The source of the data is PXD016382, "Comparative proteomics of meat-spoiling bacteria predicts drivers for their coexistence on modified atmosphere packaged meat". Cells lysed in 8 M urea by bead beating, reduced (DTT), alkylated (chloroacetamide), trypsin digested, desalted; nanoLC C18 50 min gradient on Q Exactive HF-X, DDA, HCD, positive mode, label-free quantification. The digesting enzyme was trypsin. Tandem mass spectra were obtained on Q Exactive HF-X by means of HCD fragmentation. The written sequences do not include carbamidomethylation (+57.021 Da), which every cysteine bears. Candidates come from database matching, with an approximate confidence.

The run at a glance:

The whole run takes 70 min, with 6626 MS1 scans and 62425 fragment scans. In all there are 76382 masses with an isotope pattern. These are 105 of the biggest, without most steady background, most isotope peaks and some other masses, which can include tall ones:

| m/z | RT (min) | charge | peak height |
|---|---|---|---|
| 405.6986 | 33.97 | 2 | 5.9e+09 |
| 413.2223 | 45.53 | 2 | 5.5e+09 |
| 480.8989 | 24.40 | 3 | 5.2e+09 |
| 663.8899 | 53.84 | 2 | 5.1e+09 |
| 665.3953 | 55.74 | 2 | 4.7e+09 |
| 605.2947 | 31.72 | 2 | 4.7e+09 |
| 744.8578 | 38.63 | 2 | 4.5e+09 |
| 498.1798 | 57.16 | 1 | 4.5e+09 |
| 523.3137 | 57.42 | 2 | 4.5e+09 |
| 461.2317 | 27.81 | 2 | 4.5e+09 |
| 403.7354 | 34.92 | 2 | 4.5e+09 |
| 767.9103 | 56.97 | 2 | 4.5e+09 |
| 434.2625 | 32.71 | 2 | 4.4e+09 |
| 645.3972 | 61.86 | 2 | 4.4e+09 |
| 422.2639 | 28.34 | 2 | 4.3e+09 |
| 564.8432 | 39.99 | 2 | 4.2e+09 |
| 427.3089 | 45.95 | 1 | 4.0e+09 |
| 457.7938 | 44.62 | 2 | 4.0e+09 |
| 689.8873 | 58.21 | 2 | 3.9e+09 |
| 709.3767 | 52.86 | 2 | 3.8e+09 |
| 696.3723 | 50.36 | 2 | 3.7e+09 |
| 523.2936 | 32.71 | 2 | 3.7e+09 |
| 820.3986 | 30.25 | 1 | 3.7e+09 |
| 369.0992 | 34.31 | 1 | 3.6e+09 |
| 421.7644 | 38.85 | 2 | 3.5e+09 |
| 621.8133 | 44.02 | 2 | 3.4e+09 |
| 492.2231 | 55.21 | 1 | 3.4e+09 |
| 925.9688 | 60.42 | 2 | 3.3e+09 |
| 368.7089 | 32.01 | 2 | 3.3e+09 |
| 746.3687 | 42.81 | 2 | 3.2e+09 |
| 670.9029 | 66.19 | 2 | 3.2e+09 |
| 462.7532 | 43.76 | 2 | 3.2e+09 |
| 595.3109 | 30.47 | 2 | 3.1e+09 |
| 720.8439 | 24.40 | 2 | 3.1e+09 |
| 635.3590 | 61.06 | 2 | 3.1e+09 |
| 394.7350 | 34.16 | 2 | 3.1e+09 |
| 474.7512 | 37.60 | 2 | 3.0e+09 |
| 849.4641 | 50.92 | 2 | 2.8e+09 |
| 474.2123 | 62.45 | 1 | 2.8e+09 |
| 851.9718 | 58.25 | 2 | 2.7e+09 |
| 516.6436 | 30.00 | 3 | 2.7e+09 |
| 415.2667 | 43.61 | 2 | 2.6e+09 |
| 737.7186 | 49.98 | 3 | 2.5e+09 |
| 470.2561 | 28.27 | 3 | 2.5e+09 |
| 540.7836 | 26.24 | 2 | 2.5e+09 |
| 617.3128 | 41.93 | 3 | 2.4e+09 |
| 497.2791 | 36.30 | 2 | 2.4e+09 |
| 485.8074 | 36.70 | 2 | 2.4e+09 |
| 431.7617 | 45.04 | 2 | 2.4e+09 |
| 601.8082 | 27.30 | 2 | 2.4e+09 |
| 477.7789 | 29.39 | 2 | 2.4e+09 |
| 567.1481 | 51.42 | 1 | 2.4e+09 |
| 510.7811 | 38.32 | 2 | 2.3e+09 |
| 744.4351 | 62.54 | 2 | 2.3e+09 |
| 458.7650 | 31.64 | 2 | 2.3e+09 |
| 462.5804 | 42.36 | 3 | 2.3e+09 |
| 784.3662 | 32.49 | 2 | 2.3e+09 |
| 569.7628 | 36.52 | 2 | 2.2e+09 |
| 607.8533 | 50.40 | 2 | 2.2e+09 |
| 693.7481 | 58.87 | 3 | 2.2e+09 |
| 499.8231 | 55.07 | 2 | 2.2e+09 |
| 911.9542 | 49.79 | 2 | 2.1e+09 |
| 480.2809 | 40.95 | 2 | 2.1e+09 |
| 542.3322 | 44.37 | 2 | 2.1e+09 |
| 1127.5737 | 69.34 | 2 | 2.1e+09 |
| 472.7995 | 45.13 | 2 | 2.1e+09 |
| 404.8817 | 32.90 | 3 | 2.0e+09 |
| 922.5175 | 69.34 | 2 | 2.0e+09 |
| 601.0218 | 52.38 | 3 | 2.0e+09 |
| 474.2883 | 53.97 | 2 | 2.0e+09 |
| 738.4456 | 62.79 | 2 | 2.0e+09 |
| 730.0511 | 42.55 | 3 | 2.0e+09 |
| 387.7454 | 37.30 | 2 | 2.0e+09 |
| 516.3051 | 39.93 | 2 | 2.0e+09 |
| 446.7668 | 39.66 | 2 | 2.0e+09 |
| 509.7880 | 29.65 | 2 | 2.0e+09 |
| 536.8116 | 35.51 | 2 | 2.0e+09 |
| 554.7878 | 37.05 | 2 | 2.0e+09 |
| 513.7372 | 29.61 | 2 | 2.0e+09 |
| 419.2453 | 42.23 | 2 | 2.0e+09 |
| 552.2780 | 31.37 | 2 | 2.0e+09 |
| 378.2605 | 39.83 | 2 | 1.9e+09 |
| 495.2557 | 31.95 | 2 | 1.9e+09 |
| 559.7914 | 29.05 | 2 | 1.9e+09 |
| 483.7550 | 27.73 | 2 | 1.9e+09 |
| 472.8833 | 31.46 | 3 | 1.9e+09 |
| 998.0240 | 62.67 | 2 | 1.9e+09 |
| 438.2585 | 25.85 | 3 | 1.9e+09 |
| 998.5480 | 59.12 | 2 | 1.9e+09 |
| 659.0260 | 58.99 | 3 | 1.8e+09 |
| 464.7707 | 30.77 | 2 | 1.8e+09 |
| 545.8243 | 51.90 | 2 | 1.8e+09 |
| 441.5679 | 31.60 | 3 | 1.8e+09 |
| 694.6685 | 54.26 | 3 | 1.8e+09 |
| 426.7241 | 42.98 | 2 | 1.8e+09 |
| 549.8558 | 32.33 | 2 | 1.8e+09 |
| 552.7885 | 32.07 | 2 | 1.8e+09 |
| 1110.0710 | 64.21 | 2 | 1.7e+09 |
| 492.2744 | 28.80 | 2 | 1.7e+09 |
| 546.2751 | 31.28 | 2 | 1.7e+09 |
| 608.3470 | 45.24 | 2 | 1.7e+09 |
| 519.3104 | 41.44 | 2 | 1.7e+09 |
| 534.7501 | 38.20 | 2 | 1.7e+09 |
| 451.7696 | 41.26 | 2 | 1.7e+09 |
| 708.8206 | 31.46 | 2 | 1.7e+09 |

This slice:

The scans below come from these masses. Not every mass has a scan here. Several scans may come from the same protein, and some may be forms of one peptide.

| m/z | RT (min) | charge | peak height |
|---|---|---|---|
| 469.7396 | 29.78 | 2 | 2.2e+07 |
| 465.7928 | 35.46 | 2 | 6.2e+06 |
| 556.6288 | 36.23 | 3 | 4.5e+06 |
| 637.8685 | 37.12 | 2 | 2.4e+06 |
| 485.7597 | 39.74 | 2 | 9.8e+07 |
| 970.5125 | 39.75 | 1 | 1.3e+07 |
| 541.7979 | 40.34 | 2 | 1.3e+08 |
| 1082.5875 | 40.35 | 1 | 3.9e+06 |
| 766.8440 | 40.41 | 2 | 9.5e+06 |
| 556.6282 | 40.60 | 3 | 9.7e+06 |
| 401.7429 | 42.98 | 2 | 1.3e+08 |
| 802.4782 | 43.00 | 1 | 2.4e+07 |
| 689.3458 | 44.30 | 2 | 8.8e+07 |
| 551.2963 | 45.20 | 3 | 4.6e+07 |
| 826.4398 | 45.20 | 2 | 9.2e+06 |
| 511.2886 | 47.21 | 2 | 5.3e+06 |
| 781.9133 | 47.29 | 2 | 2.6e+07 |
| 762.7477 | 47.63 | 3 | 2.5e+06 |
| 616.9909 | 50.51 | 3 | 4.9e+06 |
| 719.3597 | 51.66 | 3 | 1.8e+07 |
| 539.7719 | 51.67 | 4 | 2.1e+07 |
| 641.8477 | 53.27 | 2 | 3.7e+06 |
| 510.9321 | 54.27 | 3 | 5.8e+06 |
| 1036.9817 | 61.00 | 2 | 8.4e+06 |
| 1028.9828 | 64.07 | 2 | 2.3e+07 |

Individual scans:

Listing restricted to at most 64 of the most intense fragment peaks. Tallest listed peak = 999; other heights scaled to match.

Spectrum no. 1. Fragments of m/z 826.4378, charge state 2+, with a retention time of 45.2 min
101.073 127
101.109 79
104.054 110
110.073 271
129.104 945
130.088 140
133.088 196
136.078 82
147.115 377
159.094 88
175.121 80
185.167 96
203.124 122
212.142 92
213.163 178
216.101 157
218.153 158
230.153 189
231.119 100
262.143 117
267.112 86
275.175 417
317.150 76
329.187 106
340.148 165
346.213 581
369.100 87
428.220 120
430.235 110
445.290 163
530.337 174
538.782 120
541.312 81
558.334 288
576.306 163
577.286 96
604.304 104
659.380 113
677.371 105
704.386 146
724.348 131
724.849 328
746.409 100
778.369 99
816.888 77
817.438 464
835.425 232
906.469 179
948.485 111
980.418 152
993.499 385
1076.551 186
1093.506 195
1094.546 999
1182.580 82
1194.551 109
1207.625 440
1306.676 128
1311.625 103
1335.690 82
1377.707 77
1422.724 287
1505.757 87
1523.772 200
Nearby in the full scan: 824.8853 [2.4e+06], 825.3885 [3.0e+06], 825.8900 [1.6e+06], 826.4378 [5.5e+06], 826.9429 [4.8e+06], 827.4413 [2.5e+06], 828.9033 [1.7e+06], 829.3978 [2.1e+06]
Matched peaks:
m/z 101.073: Imm-Q
m/z 101.109: a1
m/z 104.054: Imm-M
m/z 129.104: y1-H2O
m/z 130.088: y1-NH3
m/z 147.115: y1
m/z 203.124: internal MV-CO
m/z 212.142: b2-H2O
m/z 216.101: internal SQ
m/z 218.153: y2
m/z 230.153: b2
m/z 231.119: internal MV
m/z 275.175: y3
m/z 317.150: internal TSQ
m/z 329.187: y4-NH3
m/z 346.213: y4
m/z 428.220: b4-NH3
m/z 430.235: internal TSQI
m/z 530.337: a5
m/z 538.782: b10++
m/z 541.312: b5-NH3
m/z 558.334: b5
m/z 604.304: b11++
m/z 659.380: b6
m/z 704.386: y7
m/z 746.409: b7
m/z 835.425: y8
m/z 906.469: y9
m/z 948.485: b9
m/z 993.499: y10
m/z 1076.551: b10
m/z 1094.546: y11
m/z 1207.625: y12
m/z 1306.676: b12
m/z 1335.690: y13
m/z 1377.707: b13
m/z 1422.724: y14
m/z 1505.757: b15
m/z 1523.772: y15
What it could be:
#1 KTSQITSAMQMVAGAK | 0.99
From: ATP synthase gamma chain (atpG, A0AAW9JUX2)

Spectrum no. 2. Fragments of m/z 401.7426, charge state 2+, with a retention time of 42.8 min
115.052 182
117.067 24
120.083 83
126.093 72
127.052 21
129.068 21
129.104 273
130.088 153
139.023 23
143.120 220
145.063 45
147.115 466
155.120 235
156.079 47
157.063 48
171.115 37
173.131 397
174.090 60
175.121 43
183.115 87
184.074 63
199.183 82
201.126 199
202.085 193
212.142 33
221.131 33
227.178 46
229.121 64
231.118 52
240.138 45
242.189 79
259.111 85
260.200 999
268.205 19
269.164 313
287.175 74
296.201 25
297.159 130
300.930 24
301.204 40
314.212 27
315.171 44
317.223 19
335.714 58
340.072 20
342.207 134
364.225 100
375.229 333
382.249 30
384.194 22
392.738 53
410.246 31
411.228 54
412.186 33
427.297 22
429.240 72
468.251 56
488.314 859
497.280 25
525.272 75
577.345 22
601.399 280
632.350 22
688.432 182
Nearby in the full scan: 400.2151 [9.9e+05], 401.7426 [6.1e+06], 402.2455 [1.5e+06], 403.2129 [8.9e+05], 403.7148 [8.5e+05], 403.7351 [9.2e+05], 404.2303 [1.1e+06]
Matched peaks:
m/z 115.052: b2
m/z 117.067: internal GS-CO
m/z 127.052: internal GS-H2O
m/z 129.104: y1-H2O
m/z 130.088: y1-NH3
m/z 145.063: internal GS
m/z 147.115: y1
m/z 173.131: internal SL-CO
m/z 174.090: a3
m/z 183.115: internal SL-H2O
m/z 184.074: b3-H2O
m/z 199.183: internal LI-CO
m/z 201.126: internal SL
m/z 202.085: b3
m/z 227.178: internal LI
m/z 229.121: internal ID
m/z 242.189: y2-H2O
m/z 260.200: y2
m/z 287.175: a4
m/z 296.201: internal SLI-H2O
m/z 297.159: b4-H2O
m/z 301.204: y5++
m/z 314.212: internal SLI
m/z 315.171: b4
m/z 335.714: y6-H2O++
m/z 342.207: internal LID
m/z 364.225: y7-H2O++
m/z 375.229: y3
m/z 392.738: prec-H2O++
m/z 410.246: b5-H2O
m/z 429.240: internal SLID
m/z 488.314: y4
m/z 525.272: b6-H2O
m/z 601.399: y5
m/z 688.432: y6
What it could be:
#1 GGSLIDIK | 0.99
From: ATP synthase gamma chain (atpG, A0AAW9JUX2)

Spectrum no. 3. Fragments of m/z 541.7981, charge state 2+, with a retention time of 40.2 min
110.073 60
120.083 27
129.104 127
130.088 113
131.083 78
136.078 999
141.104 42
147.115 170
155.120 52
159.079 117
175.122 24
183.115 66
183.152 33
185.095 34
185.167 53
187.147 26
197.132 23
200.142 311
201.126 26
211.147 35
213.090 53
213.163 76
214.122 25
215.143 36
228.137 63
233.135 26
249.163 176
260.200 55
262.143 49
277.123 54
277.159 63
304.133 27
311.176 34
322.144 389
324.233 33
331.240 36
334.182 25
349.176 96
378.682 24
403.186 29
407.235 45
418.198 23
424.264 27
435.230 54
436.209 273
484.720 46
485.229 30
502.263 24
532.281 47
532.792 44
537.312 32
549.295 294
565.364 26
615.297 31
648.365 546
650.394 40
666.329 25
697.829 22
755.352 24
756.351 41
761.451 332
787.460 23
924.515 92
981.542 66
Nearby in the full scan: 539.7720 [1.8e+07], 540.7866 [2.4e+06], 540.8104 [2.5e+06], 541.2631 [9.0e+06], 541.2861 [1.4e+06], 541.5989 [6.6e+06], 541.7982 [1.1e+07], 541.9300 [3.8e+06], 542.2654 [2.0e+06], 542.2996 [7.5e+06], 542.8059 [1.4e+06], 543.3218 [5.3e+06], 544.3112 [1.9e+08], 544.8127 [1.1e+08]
Matched peaks:
m/z 129.104: y1-H2O
m/z 130.088: y1-NH3
m/z 131.083: a2
m/z 136.078: Imm-Y
m/z 147.115: y1
m/z 159.079: b2
m/z 183.115: internal IS-H2O
m/z 185.167: internal IV-CO
m/z 201.126: internal IS
m/z 213.163: internal IV
m/z 249.163: internal YI-CO
m/z 262.143: y2
m/z 277.159: internal YI
m/z 304.133: b3-H2O
m/z 322.144: b3
m/z 334.182: internal GYI
m/z 349.176: y3
m/z 403.186: internal ISSD
m/z 407.235: a4
m/z 418.198: y4-H2O
m/z 435.230: b4
m/z 436.209: y4
m/z 532.792: prec-H2O++
m/z 549.295: y5
m/z 648.365: y6
m/z 761.451: y7
m/z 924.515: y8
m/z 981.542: y9
What it could be:
#1 TGYIVISSDK | 0.99
From: ATP synthase gamma chain (atpG, A0AAW9JUX2)

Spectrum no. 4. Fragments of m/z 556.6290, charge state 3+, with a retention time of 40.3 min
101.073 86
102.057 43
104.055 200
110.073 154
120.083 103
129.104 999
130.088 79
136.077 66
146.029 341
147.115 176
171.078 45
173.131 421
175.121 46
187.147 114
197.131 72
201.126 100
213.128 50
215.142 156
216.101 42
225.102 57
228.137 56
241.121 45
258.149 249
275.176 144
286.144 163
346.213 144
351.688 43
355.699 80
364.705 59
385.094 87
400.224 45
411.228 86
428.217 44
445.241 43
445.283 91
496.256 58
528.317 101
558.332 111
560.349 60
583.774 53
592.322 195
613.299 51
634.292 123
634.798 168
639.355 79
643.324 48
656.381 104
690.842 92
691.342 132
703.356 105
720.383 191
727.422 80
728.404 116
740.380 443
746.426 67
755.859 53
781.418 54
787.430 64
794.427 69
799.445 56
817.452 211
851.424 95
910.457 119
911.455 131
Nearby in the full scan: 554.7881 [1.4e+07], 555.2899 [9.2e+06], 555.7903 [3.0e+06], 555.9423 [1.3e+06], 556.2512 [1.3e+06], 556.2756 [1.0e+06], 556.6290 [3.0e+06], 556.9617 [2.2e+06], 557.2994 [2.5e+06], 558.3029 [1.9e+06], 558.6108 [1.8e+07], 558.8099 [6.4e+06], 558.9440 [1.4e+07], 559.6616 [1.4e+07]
Against scan 1, the neutral mass is about 16.00 Da heavier. Shared peaks include scan 1's b5, y1, y3 and y4. Shifted by that mass: scan 1's y7 to 720.383, y8 to 851.424.
Matched peaks:
m/z 101.073: Imm-Q
m/z 104.055: Imm-M
m/z 129.104: y1-H2O
m/z 130.088: y1-NH3
m/z 147.115: y1
m/z 201.126: y2-NH3
m/z 213.128: b2-NH3
m/z 228.137: internal VAG
m/z 258.149: y3-NH3
m/z 275.176: y3
m/z 346.213: y4
m/z 364.705: b7-H2O++
m/z 400.224: b8-H2O++
m/z 428.217: b4-NH3
m/z 445.283: y5
m/z 528.317: y6-CH4SO
m/z 558.332: b5
m/z 592.322: y6
m/z 656.381: y7-CH4SO
m/z 703.356: y7-NH3
m/z 720.383: y7
m/z 728.404: b7-H2O
m/z 799.445: b8-H2O
m/z 817.452: b8
m/z 851.424: y8
What it could be:
#1 KTSQITSAMQM(ox)VAGAK | 0.99
From: ATP synthase gamma chain (atpG, A0AAW9JUX2)

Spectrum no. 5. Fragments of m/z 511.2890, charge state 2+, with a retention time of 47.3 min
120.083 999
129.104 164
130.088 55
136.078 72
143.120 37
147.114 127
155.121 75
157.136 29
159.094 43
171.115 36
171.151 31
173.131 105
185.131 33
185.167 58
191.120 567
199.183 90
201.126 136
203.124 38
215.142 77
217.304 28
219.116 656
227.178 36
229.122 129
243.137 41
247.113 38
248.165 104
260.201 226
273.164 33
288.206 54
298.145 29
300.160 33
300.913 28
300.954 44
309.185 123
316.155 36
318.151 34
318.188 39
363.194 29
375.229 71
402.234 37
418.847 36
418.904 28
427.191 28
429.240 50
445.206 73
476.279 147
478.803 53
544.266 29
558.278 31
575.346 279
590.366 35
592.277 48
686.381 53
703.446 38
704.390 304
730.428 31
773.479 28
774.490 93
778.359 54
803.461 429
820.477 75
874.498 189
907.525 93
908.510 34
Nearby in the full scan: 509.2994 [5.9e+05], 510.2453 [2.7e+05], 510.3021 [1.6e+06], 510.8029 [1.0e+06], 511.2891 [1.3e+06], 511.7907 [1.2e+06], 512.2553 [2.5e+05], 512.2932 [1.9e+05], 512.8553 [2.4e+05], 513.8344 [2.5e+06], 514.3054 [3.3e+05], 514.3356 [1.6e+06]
Matched peaks:
m/z 120.083: Imm-F
m/z 129.104: y1-H2O
m/z 130.088: y1-NH3
m/z 143.120: internal AV-CO
m/z 147.114: y1
m/z 171.115: internal AV
m/z 173.131: internal VT-CO
m/z 191.120: a2
m/z 201.126: internal VT
m/z 219.116: b2
m/z 229.122: internal VE
m/z 260.201: y2
m/z 298.145: internal VTD-H2O
m/z 300.160: internal AVE
m/z 316.155: internal VTD
m/z 318.188: b3
m/z 375.229: y3
m/z 402.234: y7++
m/z 429.240: y8-NH3++
m/z 476.279: y4
m/z 575.346: y5
m/z 686.381: y6-H2O
m/z 704.390: y6
m/z 803.461: y7
m/z 874.498: y8
What it could be:
#1 FAVEVTDLK | 0.99
From: Uncharacterized protein (RAK27_06200, A0AAW9K7H6)

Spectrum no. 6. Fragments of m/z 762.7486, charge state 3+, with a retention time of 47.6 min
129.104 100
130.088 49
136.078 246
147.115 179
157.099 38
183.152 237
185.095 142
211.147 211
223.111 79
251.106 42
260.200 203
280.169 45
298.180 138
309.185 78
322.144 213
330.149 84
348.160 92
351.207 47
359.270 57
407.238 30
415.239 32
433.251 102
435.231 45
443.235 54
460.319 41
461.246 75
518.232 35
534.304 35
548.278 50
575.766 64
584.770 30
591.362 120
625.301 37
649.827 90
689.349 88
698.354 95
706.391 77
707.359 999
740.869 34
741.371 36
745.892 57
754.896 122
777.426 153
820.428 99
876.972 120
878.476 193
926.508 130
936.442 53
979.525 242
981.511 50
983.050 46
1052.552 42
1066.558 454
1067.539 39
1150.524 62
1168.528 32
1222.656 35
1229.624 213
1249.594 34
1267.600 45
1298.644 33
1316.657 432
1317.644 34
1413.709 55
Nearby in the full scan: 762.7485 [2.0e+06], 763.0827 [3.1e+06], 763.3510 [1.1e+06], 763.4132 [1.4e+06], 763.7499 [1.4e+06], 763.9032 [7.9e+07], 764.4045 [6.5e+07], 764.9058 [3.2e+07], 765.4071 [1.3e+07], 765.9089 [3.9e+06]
Compared with scan 3, the neutral mass is about 1203.64 Da heavier. The peaks in common include that scan's b3, b4 and y1.
Matched peaks:
m/z 129.104: y1-H2O
m/z 130.088: y1-NH3
m/z 136.078: Imm-Y
m/z 147.115: y1
m/z 260.200: y2
m/z 322.144: b3
m/z 359.270: y3
m/z 433.251: internal GYIV
m/z 435.231: b4
m/z 534.304: b5
m/z 820.428: b16++
m/z 876.972: y17++
m/z 926.508: y18++
m/z 981.511: y9
m/z 983.050: y19++
m/z 1052.552: y10
m/z 1222.656: y12
What it could be:
#1 TGYIVISSDKGLAGNYNSSVIK | 0.90
From: ATP synthase gamma chain (atpG, A0AAW9JUX2)

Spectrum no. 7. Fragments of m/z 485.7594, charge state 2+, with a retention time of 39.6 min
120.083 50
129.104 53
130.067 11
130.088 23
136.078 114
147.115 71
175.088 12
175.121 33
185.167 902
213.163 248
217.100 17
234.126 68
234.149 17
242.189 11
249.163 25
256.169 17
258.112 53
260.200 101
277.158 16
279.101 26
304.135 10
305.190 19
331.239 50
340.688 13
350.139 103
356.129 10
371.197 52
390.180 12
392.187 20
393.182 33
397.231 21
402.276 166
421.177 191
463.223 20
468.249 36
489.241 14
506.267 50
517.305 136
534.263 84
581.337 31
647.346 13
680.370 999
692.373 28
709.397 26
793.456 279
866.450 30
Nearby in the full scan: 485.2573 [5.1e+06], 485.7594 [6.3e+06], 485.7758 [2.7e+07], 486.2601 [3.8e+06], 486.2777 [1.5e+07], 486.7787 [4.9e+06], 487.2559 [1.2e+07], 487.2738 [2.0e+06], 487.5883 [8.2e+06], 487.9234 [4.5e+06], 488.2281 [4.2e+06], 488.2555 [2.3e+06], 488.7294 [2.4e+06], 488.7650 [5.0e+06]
Matched peaks:
m/z 120.083: Imm-F
m/z 129.104: y1-H2O
m/z 130.088: y1-NH3
m/z 136.078: Imm-Y
m/z 147.115: y1
m/z 234.126: a2
m/z 234.149: y2
m/z 305.190: y3
m/z 390.180: b3
m/z 468.249: y4
m/z 581.337: y5
m/z 692.373: y6-NH3
m/z 709.397: y6
What it could be:
#1 NFQIYASK | 0.90
From: ATP synthase gamma chain (atpG, A0AAW9JUX2)

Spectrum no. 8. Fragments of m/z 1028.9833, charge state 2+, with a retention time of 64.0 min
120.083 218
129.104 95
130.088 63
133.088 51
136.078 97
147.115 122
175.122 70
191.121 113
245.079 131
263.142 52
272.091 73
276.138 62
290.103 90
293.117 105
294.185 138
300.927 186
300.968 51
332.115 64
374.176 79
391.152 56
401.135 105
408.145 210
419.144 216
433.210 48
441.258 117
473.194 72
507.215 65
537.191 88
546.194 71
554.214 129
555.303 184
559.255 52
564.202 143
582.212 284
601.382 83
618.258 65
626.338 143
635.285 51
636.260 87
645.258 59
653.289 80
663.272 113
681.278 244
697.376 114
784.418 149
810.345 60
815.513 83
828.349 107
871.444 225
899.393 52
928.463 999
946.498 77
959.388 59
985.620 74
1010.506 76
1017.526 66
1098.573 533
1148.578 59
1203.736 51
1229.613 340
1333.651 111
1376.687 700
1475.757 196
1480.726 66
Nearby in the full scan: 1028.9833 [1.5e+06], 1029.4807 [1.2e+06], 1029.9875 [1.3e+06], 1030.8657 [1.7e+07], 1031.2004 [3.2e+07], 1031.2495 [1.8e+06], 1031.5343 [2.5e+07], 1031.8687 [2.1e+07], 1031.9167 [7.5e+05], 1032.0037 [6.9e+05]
Matched peaks:
m/z 120.083: Imm-F
m/z 129.104: y1-H2O
m/z 130.088: y1-NH3
m/z 136.078: Imm-Y
m/z 147.115: y1
m/z 245.079: internal DE
m/z 263.142: internal YV
m/z 272.091: b3-H2O
m/z 290.103: b3
m/z 293.117: internal EY
m/z 294.185: y2
m/z 332.115: internal SDE
m/z 391.152: a4
m/z 401.135: b4-H2O
m/z 408.145: internal DEY
m/z 419.144: b4
m/z 441.258: y3
m/z 507.215: internal DEYV
m/z 554.214: a5
m/z 555.303: y4
m/z 564.202: b5-H2O
m/z 582.212: b5
m/z 626.338: y5
m/z 653.289: a6
m/z 663.272: b6-H2O
m/z 681.278: b6
m/z 697.376: y6
m/z 784.418: y7
m/z 810.345: b7-H2O
m/z 828.349: b7
m/z 871.444: y8
m/z 928.463: y9
m/z 959.388: b8
m/z 1010.506: y10-NH3
m/z 1098.573: y11
m/z 1229.613: y12
m/z 1376.687: y13
m/z 1475.757: y14
What it could be:
#1 SSDEYVFMAVGSSAANFFK | 0.99
From: ATP synthase gamma chain (atpG, A0AAW9JUX2)

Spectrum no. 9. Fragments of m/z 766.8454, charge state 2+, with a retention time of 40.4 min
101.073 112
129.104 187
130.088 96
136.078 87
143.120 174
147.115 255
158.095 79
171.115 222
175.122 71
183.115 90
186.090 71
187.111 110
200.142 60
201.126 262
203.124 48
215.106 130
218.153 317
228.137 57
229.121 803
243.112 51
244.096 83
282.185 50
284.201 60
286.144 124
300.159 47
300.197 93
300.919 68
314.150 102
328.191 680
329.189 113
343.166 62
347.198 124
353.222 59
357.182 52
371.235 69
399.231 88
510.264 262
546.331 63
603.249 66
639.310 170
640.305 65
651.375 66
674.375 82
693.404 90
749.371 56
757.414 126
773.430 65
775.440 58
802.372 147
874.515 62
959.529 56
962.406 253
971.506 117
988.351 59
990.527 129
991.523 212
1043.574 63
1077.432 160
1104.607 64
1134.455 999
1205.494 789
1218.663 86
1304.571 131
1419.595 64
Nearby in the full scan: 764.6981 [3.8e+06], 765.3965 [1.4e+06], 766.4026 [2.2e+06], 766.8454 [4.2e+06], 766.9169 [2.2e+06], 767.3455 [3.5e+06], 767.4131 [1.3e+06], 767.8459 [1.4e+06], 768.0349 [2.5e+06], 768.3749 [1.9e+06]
Matched peaks:
m/z 129.104: y1-H2O
m/z 130.088: y1-NH3
m/z 136.078: Imm-Y
m/z 143.120: internal VA-CO
m/z 147.115: y1
m/z 171.115: internal VA
m/z 187.111: internal DV-CO
m/z 200.142: y2-H2O
m/z 201.126: a2
m/z 215.106: internal DV
m/z 218.153: y2
m/z 228.137: internal VAG
m/z 229.121: b2
m/z 244.096: internal AGD
m/z 286.144: internal DVA
m/z 300.197: a3
m/z 328.191: b3
m/z 329.189: y3-H2O
m/z 343.166: internal DVAG
m/z 347.198: y3
m/z 371.235: a4
m/z 399.231: b4
m/z 510.264: y4
m/z 603.249: y10++
m/z 639.310: y5
m/z 802.372: y6
m/z 962.406: y7
m/z 1077.432: y8
m/z 1134.455: y9
m/z 1205.494: y10
m/z 1304.571: y11
m/z 1419.595: y12
What it could be:
#1 LDVAGDCYEYEAK | 0.99
From: Uncharacterized protein (RAK27_06200, A0AAW9K7H6)

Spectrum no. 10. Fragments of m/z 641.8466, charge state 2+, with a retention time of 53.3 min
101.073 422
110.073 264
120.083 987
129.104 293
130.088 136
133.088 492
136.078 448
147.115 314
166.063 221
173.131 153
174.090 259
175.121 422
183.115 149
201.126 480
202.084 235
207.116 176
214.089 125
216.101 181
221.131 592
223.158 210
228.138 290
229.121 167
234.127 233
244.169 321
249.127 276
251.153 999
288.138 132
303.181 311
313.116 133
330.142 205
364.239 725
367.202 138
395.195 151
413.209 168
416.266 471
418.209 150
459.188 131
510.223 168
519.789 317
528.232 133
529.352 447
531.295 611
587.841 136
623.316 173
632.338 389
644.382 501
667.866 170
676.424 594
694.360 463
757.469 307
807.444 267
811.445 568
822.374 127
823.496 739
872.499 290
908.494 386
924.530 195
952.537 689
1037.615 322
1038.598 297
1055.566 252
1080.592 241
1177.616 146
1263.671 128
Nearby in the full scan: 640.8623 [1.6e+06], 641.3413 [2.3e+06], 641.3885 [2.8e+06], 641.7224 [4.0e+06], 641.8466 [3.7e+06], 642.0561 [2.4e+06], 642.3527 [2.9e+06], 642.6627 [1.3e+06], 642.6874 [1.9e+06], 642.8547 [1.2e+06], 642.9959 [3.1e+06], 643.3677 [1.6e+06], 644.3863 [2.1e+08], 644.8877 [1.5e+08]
Matched peaks:
m/z 101.073: a2
m/z 120.083: Imm-F
m/z 136.078: Imm-Y
m/z 175.121: y1
m/z 228.138: b3
m/z 531.295: y4
m/z 694.360: y5
m/z 807.444: y6
m/z 908.494: y7
m/z 1055.566: y8
What it could be:
#1 GAVFTLYEINR | 0.90
From: Uncharacterized protein (RAK27_06200, A0AAW9K7H6)
Likely also present: NSQEFFLLQR (2+, m/z 641.33): b2 202.084, y2 303.181, b3 330.142, y3 416.266, b4 459.188, y4 529.352, y5 676.424, y6 823.496, y7 952.537, y8 1080.592

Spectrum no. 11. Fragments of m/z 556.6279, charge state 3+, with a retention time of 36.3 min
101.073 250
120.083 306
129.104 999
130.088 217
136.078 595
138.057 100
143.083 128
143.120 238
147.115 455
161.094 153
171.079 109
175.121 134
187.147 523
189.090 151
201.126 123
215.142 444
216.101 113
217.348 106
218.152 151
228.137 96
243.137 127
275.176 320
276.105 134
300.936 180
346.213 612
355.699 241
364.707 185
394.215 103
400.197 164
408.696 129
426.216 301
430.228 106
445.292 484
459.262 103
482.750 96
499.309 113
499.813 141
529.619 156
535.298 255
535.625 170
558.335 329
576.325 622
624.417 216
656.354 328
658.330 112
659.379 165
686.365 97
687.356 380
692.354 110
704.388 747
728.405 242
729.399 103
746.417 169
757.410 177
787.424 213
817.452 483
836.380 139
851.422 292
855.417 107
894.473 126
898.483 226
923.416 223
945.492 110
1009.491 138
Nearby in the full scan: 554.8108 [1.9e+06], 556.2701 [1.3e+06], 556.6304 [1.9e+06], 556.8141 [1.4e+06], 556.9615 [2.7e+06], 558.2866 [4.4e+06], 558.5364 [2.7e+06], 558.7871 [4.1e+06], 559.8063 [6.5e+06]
The same precursor as scan 4, but 4 min earlier. A modification may sit on another residue here, which would move the fragments between the two sites. Recurring here: that scan's b5, b8, y1, y3, y4 and y8.
Matched peaks:
m/z 101.073: Imm-Q
m/z 129.104: y1-H2O
m/z 130.088: y1-NH3
m/z 147.115: y1
m/z 201.126: y2-NH3
m/z 218.152: y2
m/z 228.137: internal VAG
m/z 275.176: y3
m/z 346.213: y4
m/z 364.707: b7-H2O++
m/z 394.215: y8-CH4SO++
m/z 426.216: y8++
m/z 482.750: b9++
m/z 535.298: prec-CH4SO+++
m/z 558.335: b5
m/z 576.325: y6
m/z 659.379: b6
m/z 687.356: y7-NH3
m/z 704.388: y7
m/z 728.405: b7-H2O
m/z 729.399: b7-NH3
m/z 746.417: b7
m/z 787.424: y8-CH4SO
m/z 817.452: b8
m/z 851.422: y8
m/z 945.492: y10-CH4SO
m/z 1009.491: y10
What it could be:
#1 KTSQITSAM(ox)QMVAGAK | 0.99
From: ATP synthase gamma chain (atpG, A0AAW9JUX2)

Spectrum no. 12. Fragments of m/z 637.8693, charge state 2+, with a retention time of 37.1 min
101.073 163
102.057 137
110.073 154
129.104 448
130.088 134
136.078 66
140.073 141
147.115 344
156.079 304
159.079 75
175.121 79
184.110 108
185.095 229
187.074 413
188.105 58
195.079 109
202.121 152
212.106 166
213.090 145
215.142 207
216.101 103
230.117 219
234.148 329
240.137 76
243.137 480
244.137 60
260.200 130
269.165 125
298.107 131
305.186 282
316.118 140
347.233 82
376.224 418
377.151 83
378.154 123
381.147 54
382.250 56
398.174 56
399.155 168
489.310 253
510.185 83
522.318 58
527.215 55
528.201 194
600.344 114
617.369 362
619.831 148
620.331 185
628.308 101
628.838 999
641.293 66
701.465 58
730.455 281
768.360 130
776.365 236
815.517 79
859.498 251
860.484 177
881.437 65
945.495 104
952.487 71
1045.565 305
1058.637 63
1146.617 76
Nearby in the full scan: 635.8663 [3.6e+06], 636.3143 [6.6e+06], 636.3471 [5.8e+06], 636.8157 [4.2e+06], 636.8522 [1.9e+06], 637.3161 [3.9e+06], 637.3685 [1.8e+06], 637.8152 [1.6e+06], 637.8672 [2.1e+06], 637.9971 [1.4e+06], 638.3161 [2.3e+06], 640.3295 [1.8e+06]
Matched peaks:
m/z 101.073: Imm-Q
m/z 129.104: y1-H2O
m/z 130.088: y1-NH3
m/z 147.115: y1
m/z 188.105: a2
m/z 216.101: b2
m/z 260.200: y2
m/z 347.233: y3
m/z 701.465: y6
m/z 815.517: y7
m/z 1058.637: y9
What it could be:
#1 NTDKNIQLSLK at M+1 | 0.80
From: Uncharacterized protein (RAK27_06200, A0AAW9K7H6), if the peptide is right

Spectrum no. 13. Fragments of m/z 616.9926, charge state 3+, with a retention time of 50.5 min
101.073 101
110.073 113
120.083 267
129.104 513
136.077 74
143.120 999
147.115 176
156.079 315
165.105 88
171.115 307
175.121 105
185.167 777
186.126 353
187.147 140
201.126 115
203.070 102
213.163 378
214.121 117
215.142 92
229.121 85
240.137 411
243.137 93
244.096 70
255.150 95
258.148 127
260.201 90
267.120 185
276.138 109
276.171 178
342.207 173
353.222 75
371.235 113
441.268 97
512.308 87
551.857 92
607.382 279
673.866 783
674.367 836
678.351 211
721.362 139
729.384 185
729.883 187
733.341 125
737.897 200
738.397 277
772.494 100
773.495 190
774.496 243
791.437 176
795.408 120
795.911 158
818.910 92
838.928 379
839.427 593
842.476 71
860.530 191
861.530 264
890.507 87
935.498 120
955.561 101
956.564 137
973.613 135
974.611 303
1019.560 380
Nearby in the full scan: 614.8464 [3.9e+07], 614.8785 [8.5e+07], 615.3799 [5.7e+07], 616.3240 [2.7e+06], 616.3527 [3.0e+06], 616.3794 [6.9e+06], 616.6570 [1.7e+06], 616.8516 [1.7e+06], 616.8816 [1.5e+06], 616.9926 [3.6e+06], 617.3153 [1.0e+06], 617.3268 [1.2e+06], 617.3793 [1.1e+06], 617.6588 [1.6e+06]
Matched peaks:
m/z 101.073: Imm-Q
m/z 120.083: Imm-F
m/z 143.120: a2
m/z 171.115: b2
m/z 175.121: y1
m/z 240.137: b3-H2O
m/z 258.148: b3
m/z 673.866: y11++
m/z 674.367: y11++ 13C
m/z 729.384: y12-NH3++
m/z 729.883: y12-NH3++ 13C
m/z 737.897: y12++
m/z 738.397: y12++ 13C
m/z 795.408: y13++
m/z 795.911: y13++ 13C
m/z 838.928: y14++
m/z 839.427: y14++ 13C
What it could be:
#1 GISDQPSFEEIREIAR at M+2 | 0.90
From: ATP synthase gamma chain (atpG, A0AAW9JUX2)

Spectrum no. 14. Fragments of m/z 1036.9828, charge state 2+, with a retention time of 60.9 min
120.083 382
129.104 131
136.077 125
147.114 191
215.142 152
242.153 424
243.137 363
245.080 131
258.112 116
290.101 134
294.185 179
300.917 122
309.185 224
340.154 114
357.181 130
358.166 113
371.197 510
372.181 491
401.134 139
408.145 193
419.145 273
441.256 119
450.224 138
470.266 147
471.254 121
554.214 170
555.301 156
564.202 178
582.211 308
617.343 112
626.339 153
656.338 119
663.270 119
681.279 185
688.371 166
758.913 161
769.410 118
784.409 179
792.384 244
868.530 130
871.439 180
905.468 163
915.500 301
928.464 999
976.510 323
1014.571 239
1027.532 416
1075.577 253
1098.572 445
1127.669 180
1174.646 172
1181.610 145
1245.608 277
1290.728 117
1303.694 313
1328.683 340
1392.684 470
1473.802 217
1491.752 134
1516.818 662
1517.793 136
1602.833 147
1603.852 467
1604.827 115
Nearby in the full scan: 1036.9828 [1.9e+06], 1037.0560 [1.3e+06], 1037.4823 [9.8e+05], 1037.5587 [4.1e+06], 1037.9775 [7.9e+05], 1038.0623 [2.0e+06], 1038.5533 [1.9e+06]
Compared with scan 8, this peptide measures about 16.00 Da heavier. Recurring here: scan 8's y2, y3, y4, y5, y7, y8, y9 and y11. Shifted by that mass: that scan's y12 to 1245.608, y13 to 1392.684, y14 to 1491.752.
Matched peaks:
m/z 120.083: Imm-F
m/z 129.104: y1-H2O
m/z 136.077: Imm-Y
m/z 147.114: y1
m/z 290.101: b3
m/z 294.185: y2
m/z 401.134: b4-H2O
m/z 408.145: internal DEY
m/z 419.145: b4
m/z 441.256: y3
m/z 554.214: a5
m/z 555.301: y4
m/z 564.202: b5-H2O
m/z 582.211: b5
m/z 626.339: y5
m/z 663.270: b6-H2O
m/z 681.279: b6
m/z 784.409: y7
m/z 871.439: y8
m/z 928.464: y9
m/z 1027.532: y10
m/z 1098.572: y11
m/z 1181.610: y12-CH4SO
m/z 1245.608: y12
m/z 1328.683: y13-CH4SO
m/z 1392.684: y13
m/z 1491.752: y14
What it could be:
#1 SSDEYVFM(ox)AVGSSAANFFK | 0.99
From: ATP synthase gamma chain (atpG, A0AAW9JUX2)
Likely also present: IEEVSPEYLVNLANQVEK (2+, m/z 1037.56): b2 243.137, b3 372.181, b4 471.254, y6 688.371, y8 915.500, y9 1014.571, y11 1290.728, y13 1516.818, y14 1603.852

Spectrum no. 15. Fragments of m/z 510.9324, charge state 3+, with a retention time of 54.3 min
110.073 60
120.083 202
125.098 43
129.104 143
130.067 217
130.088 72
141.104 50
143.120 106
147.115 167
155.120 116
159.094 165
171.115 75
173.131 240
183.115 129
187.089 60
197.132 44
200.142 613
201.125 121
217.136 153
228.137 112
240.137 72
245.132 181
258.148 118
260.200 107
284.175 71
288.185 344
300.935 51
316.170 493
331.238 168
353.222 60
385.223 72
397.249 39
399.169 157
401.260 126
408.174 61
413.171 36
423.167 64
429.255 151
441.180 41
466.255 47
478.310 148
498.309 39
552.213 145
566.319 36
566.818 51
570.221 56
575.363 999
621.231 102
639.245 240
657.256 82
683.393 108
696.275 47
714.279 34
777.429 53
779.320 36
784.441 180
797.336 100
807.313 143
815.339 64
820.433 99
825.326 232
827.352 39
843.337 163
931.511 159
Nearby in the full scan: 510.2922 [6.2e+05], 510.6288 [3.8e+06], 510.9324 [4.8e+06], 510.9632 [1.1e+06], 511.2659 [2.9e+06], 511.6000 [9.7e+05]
Matched peaks:
m/z 110.073: Imm-H
m/z 120.083: Imm-F
m/z 129.104: y1-H2O
m/z 130.088: y1-NH3
m/z 147.115: y1
m/z 159.094: Imm-W
m/z 217.136: internal PF-CO
m/z 245.132: internal PF
m/z 260.200: y2
m/z 288.185: y5++
m/z 316.170: internal PFA
m/z 331.238: y3
m/z 413.171: b7-H2O++
m/z 423.167: b4-H2O
m/z 429.255: y7-NH3++
m/z 441.180: b4
m/z 478.310: y4
m/z 552.213: b5-H2O
m/z 570.221: b5
m/z 575.363: y5
m/z 639.245: b6-H2O
m/z 657.256: b6
m/z 815.339: a7
m/z 825.326: b7-H2O
m/z 843.337: b7
What it could be:
#1 ESSHESWIPFALK | 0.99
From: Uncharacterized protein (RAK27_06200, A0AAW9K7H6)

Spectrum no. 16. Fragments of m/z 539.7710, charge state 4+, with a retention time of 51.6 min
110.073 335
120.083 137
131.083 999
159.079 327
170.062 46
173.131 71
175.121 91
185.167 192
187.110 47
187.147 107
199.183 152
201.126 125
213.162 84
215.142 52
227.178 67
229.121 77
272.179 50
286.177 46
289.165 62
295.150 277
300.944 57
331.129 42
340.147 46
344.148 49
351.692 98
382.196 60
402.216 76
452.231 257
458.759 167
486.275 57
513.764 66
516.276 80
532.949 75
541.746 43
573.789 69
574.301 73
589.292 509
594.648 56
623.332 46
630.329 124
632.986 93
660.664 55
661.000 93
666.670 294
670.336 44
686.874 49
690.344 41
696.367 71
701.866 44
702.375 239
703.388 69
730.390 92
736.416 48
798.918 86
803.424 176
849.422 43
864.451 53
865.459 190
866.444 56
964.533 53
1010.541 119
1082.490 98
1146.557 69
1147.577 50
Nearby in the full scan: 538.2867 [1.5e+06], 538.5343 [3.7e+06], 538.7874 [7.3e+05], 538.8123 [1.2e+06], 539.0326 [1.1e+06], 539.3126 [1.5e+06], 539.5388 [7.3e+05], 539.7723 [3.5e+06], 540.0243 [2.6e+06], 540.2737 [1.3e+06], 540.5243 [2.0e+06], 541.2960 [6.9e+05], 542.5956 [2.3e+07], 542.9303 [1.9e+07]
Matched peaks:
m/z 110.073: Imm-H
m/z 131.083: a2
m/z 159.079: b2
m/z 173.131: internal SI-CO
m/z 175.121: y1
m/z 187.147: internal LT-CO
m/z 199.183: internal II-CO
m/z 201.126: internal SI
m/z 215.142: internal LT
m/z 227.178: internal II
m/z 229.121: internal ID
m/z 289.165: y2
m/z 295.150: y4++
m/z 331.129: internal TDN
m/z 340.147: b7-H2O++
m/z 344.148: internal IDD
m/z 351.692: y5++
m/z 402.216: y6++
m/z 452.231: y3
m/z 458.759: y7++
m/z 516.276: y8++
m/z 532.949: y13+++
m/z 573.789: y9++
m/z 589.292: y4
m/z 594.648: y15+++
m/z 630.329: y10++
m/z 632.986: y16+++
m/z 666.670: y17+++
m/z 686.874: y11++
m/z 690.344: y18+++
m/z 702.375: y5
m/z 730.390: y12++
m/z 798.918: y13++
m/z 803.424: y6
m/z 1146.557: y9
What it could be:
#1 SATDNAHSIIDDLTIHYNR | 0.99
From: ATP synthase gamma chain (atpG, A0AAW9JUX2)

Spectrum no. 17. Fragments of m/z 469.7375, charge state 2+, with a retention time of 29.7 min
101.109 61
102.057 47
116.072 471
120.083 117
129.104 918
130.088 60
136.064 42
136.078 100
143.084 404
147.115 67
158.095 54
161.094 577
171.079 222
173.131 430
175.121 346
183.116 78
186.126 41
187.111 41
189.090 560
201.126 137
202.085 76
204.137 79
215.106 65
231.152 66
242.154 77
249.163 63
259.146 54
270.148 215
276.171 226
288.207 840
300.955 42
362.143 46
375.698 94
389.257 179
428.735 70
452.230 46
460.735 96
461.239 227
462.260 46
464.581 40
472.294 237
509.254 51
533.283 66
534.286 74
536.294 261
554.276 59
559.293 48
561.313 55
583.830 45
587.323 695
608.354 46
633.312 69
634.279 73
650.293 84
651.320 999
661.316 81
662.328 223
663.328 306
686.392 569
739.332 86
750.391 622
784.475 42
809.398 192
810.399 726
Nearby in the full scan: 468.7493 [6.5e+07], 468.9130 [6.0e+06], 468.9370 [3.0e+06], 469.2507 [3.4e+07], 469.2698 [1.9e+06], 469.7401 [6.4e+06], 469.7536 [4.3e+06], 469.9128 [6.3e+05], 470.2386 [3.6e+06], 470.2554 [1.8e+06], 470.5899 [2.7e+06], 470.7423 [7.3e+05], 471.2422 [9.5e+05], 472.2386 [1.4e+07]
Matched peaks:
m/z 158.095: y1-NH3
m/z 161.094: a2
m/z 171.079: b2-H2O
m/z 175.121: y1
m/z 189.090: b2
m/z 259.146: y2-NH3
m/z 270.148: b3-H2O
m/z 276.171: y2
m/z 362.143: internal VDM(ox)
m/z 375.698: y6++
m/z 389.257: y3
m/z 460.735: prec-H2O++
m/z 472.294: y4-CH4SO
m/z 536.294: y4
m/z 587.323: y5-CH4SO
m/z 633.312: y5-H2O
m/z 651.320: y5
m/z 686.392: y6-CH4SO
m/z 750.391: y6
What it could be:
#1 STVDM(ox)ITR | 0.90
From: ATP synthase gamma chain (atpG, A0AAW9JUX2)

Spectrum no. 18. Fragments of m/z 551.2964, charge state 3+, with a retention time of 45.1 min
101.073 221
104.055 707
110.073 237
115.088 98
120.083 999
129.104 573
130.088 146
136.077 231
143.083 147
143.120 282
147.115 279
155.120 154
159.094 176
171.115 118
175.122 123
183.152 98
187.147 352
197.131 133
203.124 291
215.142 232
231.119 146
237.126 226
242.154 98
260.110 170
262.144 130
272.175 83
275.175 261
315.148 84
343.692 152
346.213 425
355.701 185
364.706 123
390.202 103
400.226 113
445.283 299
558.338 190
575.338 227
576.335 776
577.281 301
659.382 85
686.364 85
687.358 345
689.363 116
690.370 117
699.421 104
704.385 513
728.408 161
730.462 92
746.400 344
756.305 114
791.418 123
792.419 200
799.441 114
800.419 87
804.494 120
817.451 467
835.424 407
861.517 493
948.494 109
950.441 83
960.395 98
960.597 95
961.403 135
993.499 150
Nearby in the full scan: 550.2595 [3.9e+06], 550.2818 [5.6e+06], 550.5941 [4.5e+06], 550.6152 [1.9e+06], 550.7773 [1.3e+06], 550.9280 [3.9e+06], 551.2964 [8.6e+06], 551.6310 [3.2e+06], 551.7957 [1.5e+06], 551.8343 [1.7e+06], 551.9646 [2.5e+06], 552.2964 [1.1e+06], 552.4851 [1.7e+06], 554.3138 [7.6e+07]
Same neutral mass as scan 1, in a different charge state and at about the same time. Recurring here: that scan's b6, b9, y1, y3, y4, y7, y8 and y10.
Matched peaks:
m/z 101.073: Imm-Q
m/z 104.055: Imm-M
m/z 129.104: y1-H2O
m/z 130.088: y1-NH3
m/z 147.115: y1
m/z 159.094: b3++
m/z 275.175: y3
m/z 346.213: y4
m/z 364.706: b7-H2O++
m/z 400.226: b8-H2O++
m/z 445.283: y5
m/z 659.382: b6
m/z 687.358: y7-NH3
m/z 704.385: y7
m/z 728.408: b7-H2O
m/z 799.441: b8-H2O
m/z 800.419: b8-NH3
m/z 817.451: b8
m/z 835.424: y8
m/z 948.494: b9
m/z 993.499: y10
What it could be:
#1 KTSQITSAMQMVAGAK | 0.99
From: ATP synthase gamma chain (atpG, A0AAW9JUX2)

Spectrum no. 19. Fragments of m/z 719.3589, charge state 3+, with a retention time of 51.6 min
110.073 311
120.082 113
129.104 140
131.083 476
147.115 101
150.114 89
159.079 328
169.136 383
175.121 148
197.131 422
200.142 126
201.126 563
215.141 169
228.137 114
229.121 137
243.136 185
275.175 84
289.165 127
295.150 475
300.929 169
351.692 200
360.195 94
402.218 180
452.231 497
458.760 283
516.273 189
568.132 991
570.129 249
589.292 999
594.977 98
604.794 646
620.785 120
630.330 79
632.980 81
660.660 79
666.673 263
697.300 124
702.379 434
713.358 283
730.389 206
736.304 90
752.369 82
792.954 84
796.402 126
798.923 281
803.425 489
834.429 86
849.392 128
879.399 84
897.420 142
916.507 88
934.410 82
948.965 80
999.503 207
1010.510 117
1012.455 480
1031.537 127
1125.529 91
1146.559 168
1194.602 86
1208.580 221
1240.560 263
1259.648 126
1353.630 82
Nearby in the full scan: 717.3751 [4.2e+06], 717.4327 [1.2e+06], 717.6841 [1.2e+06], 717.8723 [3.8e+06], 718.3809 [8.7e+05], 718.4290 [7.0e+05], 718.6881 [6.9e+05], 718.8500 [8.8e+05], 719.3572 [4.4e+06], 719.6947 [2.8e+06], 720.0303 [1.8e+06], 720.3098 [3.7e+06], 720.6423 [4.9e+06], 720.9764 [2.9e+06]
The same neutral mass as scan 16, at another charge and at about the same time. The peaks in common include that scan's y6++, y7++, y8++, y9, y10++, y12++, y13++ and y17+++.
Matched peaks:
m/z 110.073: Imm-H
m/z 131.083: a2
m/z 159.079: b2
m/z 175.121: y1
m/z 197.131: internal LT-H2O
m/z 201.126: internal SI
m/z 215.141: internal LT
m/z 229.121: internal ID
m/z 289.165: y2
m/z 295.150: y4++
m/z 351.692: y5++
m/z 402.218: y6++
m/z 452.231: y3
m/z 458.760: y7++
m/z 516.273: y8++
m/z 589.292: y4
m/z 620.785: b12++
m/z 630.330: y10++
m/z 666.673: y17+++
m/z 697.300: b7
m/z 702.379: y5
m/z 713.358: prec-H2O+++
m/z 730.389: y12++
m/z 798.923: y13++
m/z 803.425: y6
m/z 834.429: y14++
m/z 879.399: b9-H2O
m/z 897.420: b9
m/z 916.507: y7
m/z 948.965: y16++
m/z 999.503: y17++
m/z 1010.510: b10
m/z 1031.537: y8
m/z 1125.529: b11
m/z 1146.559: y9
m/z 1240.560: b12
m/z 1259.648: y10
m/z 1353.630: b13
What it could be:
#1 SATDNAHSIIDDLTIHYNR | 0.99
From: ATP synthase gamma chain (atpG, A0AAW9JUX2)

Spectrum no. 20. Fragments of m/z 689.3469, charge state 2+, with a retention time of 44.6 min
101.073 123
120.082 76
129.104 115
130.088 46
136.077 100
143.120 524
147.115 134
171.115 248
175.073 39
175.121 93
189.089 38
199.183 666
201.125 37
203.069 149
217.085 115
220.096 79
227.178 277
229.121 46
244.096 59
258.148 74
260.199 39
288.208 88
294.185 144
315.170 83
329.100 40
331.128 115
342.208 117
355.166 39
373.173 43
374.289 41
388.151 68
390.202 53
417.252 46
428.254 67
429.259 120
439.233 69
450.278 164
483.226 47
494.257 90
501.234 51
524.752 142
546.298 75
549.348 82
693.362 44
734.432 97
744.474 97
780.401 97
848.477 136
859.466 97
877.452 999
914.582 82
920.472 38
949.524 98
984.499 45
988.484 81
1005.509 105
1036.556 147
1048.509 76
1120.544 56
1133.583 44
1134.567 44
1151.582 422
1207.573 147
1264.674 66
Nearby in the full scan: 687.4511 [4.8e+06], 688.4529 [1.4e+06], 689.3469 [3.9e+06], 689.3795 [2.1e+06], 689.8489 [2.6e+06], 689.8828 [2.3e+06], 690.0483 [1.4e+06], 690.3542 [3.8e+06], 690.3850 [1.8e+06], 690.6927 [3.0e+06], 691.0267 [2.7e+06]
Matched peaks:
m/z 101.073: Imm-Q
m/z 120.082: Imm-F
m/z 143.120: a2
m/z 171.115: b2
m/z 175.121: y1
m/z 258.148: b3
m/z 288.208: y2
m/z 331.128: internal SDQ
m/z 355.166: b4-H2O
m/z 373.173: b4
m/z 417.252: y3
m/z 439.233: y7++
m/z 483.226: b5-H2O
m/z 494.257: y8-H2O++
m/z 501.234: b5
m/z 546.298: y4
m/z 693.362: y5
m/z 780.401: y6
m/z 877.452: y7
m/z 988.484: y8-NH3
m/z 1005.509: y8
m/z 1120.544: y9
m/z 1207.573: y10
What it could be:
#1 GISDQPSFEEIR | 0.99
From: ATP synthase gamma chain (atpG, A0AAW9JUX2)

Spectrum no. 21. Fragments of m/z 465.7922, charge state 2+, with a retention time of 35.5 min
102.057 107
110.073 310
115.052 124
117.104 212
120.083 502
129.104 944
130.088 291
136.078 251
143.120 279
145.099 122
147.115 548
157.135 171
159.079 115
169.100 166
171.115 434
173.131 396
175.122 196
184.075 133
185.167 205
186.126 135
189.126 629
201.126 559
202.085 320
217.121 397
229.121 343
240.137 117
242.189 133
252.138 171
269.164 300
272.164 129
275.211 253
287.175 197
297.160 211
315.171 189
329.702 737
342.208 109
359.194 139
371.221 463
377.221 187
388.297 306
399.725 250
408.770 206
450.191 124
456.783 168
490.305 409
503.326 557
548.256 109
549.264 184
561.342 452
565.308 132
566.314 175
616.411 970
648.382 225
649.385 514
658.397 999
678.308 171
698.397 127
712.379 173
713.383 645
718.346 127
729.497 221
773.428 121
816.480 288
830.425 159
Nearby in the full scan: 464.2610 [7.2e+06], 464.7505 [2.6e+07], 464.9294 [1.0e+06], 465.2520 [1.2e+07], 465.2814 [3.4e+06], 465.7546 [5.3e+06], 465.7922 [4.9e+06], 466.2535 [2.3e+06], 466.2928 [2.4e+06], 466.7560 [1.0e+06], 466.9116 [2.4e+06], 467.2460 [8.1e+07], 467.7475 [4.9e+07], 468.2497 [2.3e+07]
Compared with scan 2, this peptide measures about 128.10 Da heavier. The peaks in common include scan 2's b2, b3, b4 and y1. Moved by the same mass: scan 2's y2 to 388.297 (y3 here), y3 to 503.326 (y4 here), y4 to 616.411 (y5 here), y5 to 729.497 (y6 here).
Matched peaks:
m/z 115.052: b2
m/z 129.104: y1-H2O
m/z 130.088: y1-NH3
m/z 147.115: y1
m/z 184.075: b3-H2O
m/z 202.085: b3
m/z 275.211: y2
m/z 287.175: a4
m/z 297.160: b4-H2O
m/z 315.171: b4
m/z 342.208: internal LID
m/z 388.297: y3
m/z 408.770: y7++
m/z 456.783: prec-H2O++
m/z 503.326: y4
m/z 616.411: y5
m/z 729.497: y6
What it could be:
#1 GGSLIDIKK | 0.99
From: ATP synthase gamma chain (atpG, A0AAW9JUX2)
Likely also present: IGTPAITTR (2+, m/z 465.28): b2 171.115, y1 175.122, b3 272.164, y3 377.221, y4 490.305, y5 561.342, y6 658.397

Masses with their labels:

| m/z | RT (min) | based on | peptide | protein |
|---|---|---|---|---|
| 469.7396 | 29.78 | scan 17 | STVDM(ox)ITR | atpG |
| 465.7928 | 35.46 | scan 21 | GGSLIDIKK | atpG |
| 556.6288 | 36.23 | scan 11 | KTSQITSAM(ox)QMVAGAK | atpG |
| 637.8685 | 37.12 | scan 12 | NTDKNIQLSLK at M+1 (uncertain) | Uncharacterized protein (A0AAW9K7H6), if the peptide is right |
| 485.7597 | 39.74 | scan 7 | NFQIYASK | atpG |
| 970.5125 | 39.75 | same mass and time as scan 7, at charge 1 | NFQIYASK | atpG |
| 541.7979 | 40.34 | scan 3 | TGYIVISSDK | atpG |
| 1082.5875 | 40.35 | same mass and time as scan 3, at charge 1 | TGYIVISSDK | atpG |
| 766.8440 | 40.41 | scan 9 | LDVAGDCYEYEAK | Uncharacterized protein (A0AAW9K7H6) |
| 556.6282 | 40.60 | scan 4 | KTSQITSAMQM(ox)VAGAK | atpG |
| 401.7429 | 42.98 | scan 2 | GGSLIDIK | atpG |
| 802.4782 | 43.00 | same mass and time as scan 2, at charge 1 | GGSLIDIK | atpG |
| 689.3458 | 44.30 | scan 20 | GISDQPSFEEIR | atpG |
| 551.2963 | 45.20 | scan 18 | KTSQITSAMQMVAGAK | atpG |
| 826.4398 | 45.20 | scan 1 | KTSQITSAMQMVAGAK | atpG |
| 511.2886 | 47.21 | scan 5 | FAVEVTDLK | Uncharacterized protein (A0AAW9K7H6) |
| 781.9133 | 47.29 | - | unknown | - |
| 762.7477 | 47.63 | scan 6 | TGYIVISSDKGLAGNYNSSVIK | atpG |
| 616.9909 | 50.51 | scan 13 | GISDQPSFEEIREIAR at M+2 | atpG |
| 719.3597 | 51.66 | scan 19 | SATDNAHSIIDDLTIHYNR | atpG |
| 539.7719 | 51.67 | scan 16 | SATDNAHSIIDDLTIHYNR | atpG |
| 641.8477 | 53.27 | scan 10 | GAVFTLYEINR | Uncharacterized protein (A0AAW9K7H6) |
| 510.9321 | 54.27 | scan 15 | ESSHESWIPFALK | Uncharacterized protein (A0AAW9K7H6) |
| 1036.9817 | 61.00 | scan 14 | SSDEYVFM(ox)AVGSSAANFFK | atpG |
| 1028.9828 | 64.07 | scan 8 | SSDEYVFMAVGSSAANFFK | atpG |

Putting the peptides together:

- Scans 1, 2, 3, 4, 6, 7, 8, 11, 13, 14, 16, 17, 18, 19, 20 and 21: 11 peptides of ATP synthase gamma chain (atpG, A0AAW9JUX2). These scans cover residues 2-10, 17-32, 42-49, 93-122, 126-144, 156-171 and 266-284 of its 305 residues.
- Scans 5, 9, 10 and 15: 4 peptides of Uncharacterized protein (RAK27_06200, A0AAW9K7H6). These scans cover residues 27-52, 54-64 and 132-140 of its 158 residues. Scan 12 may belong here too.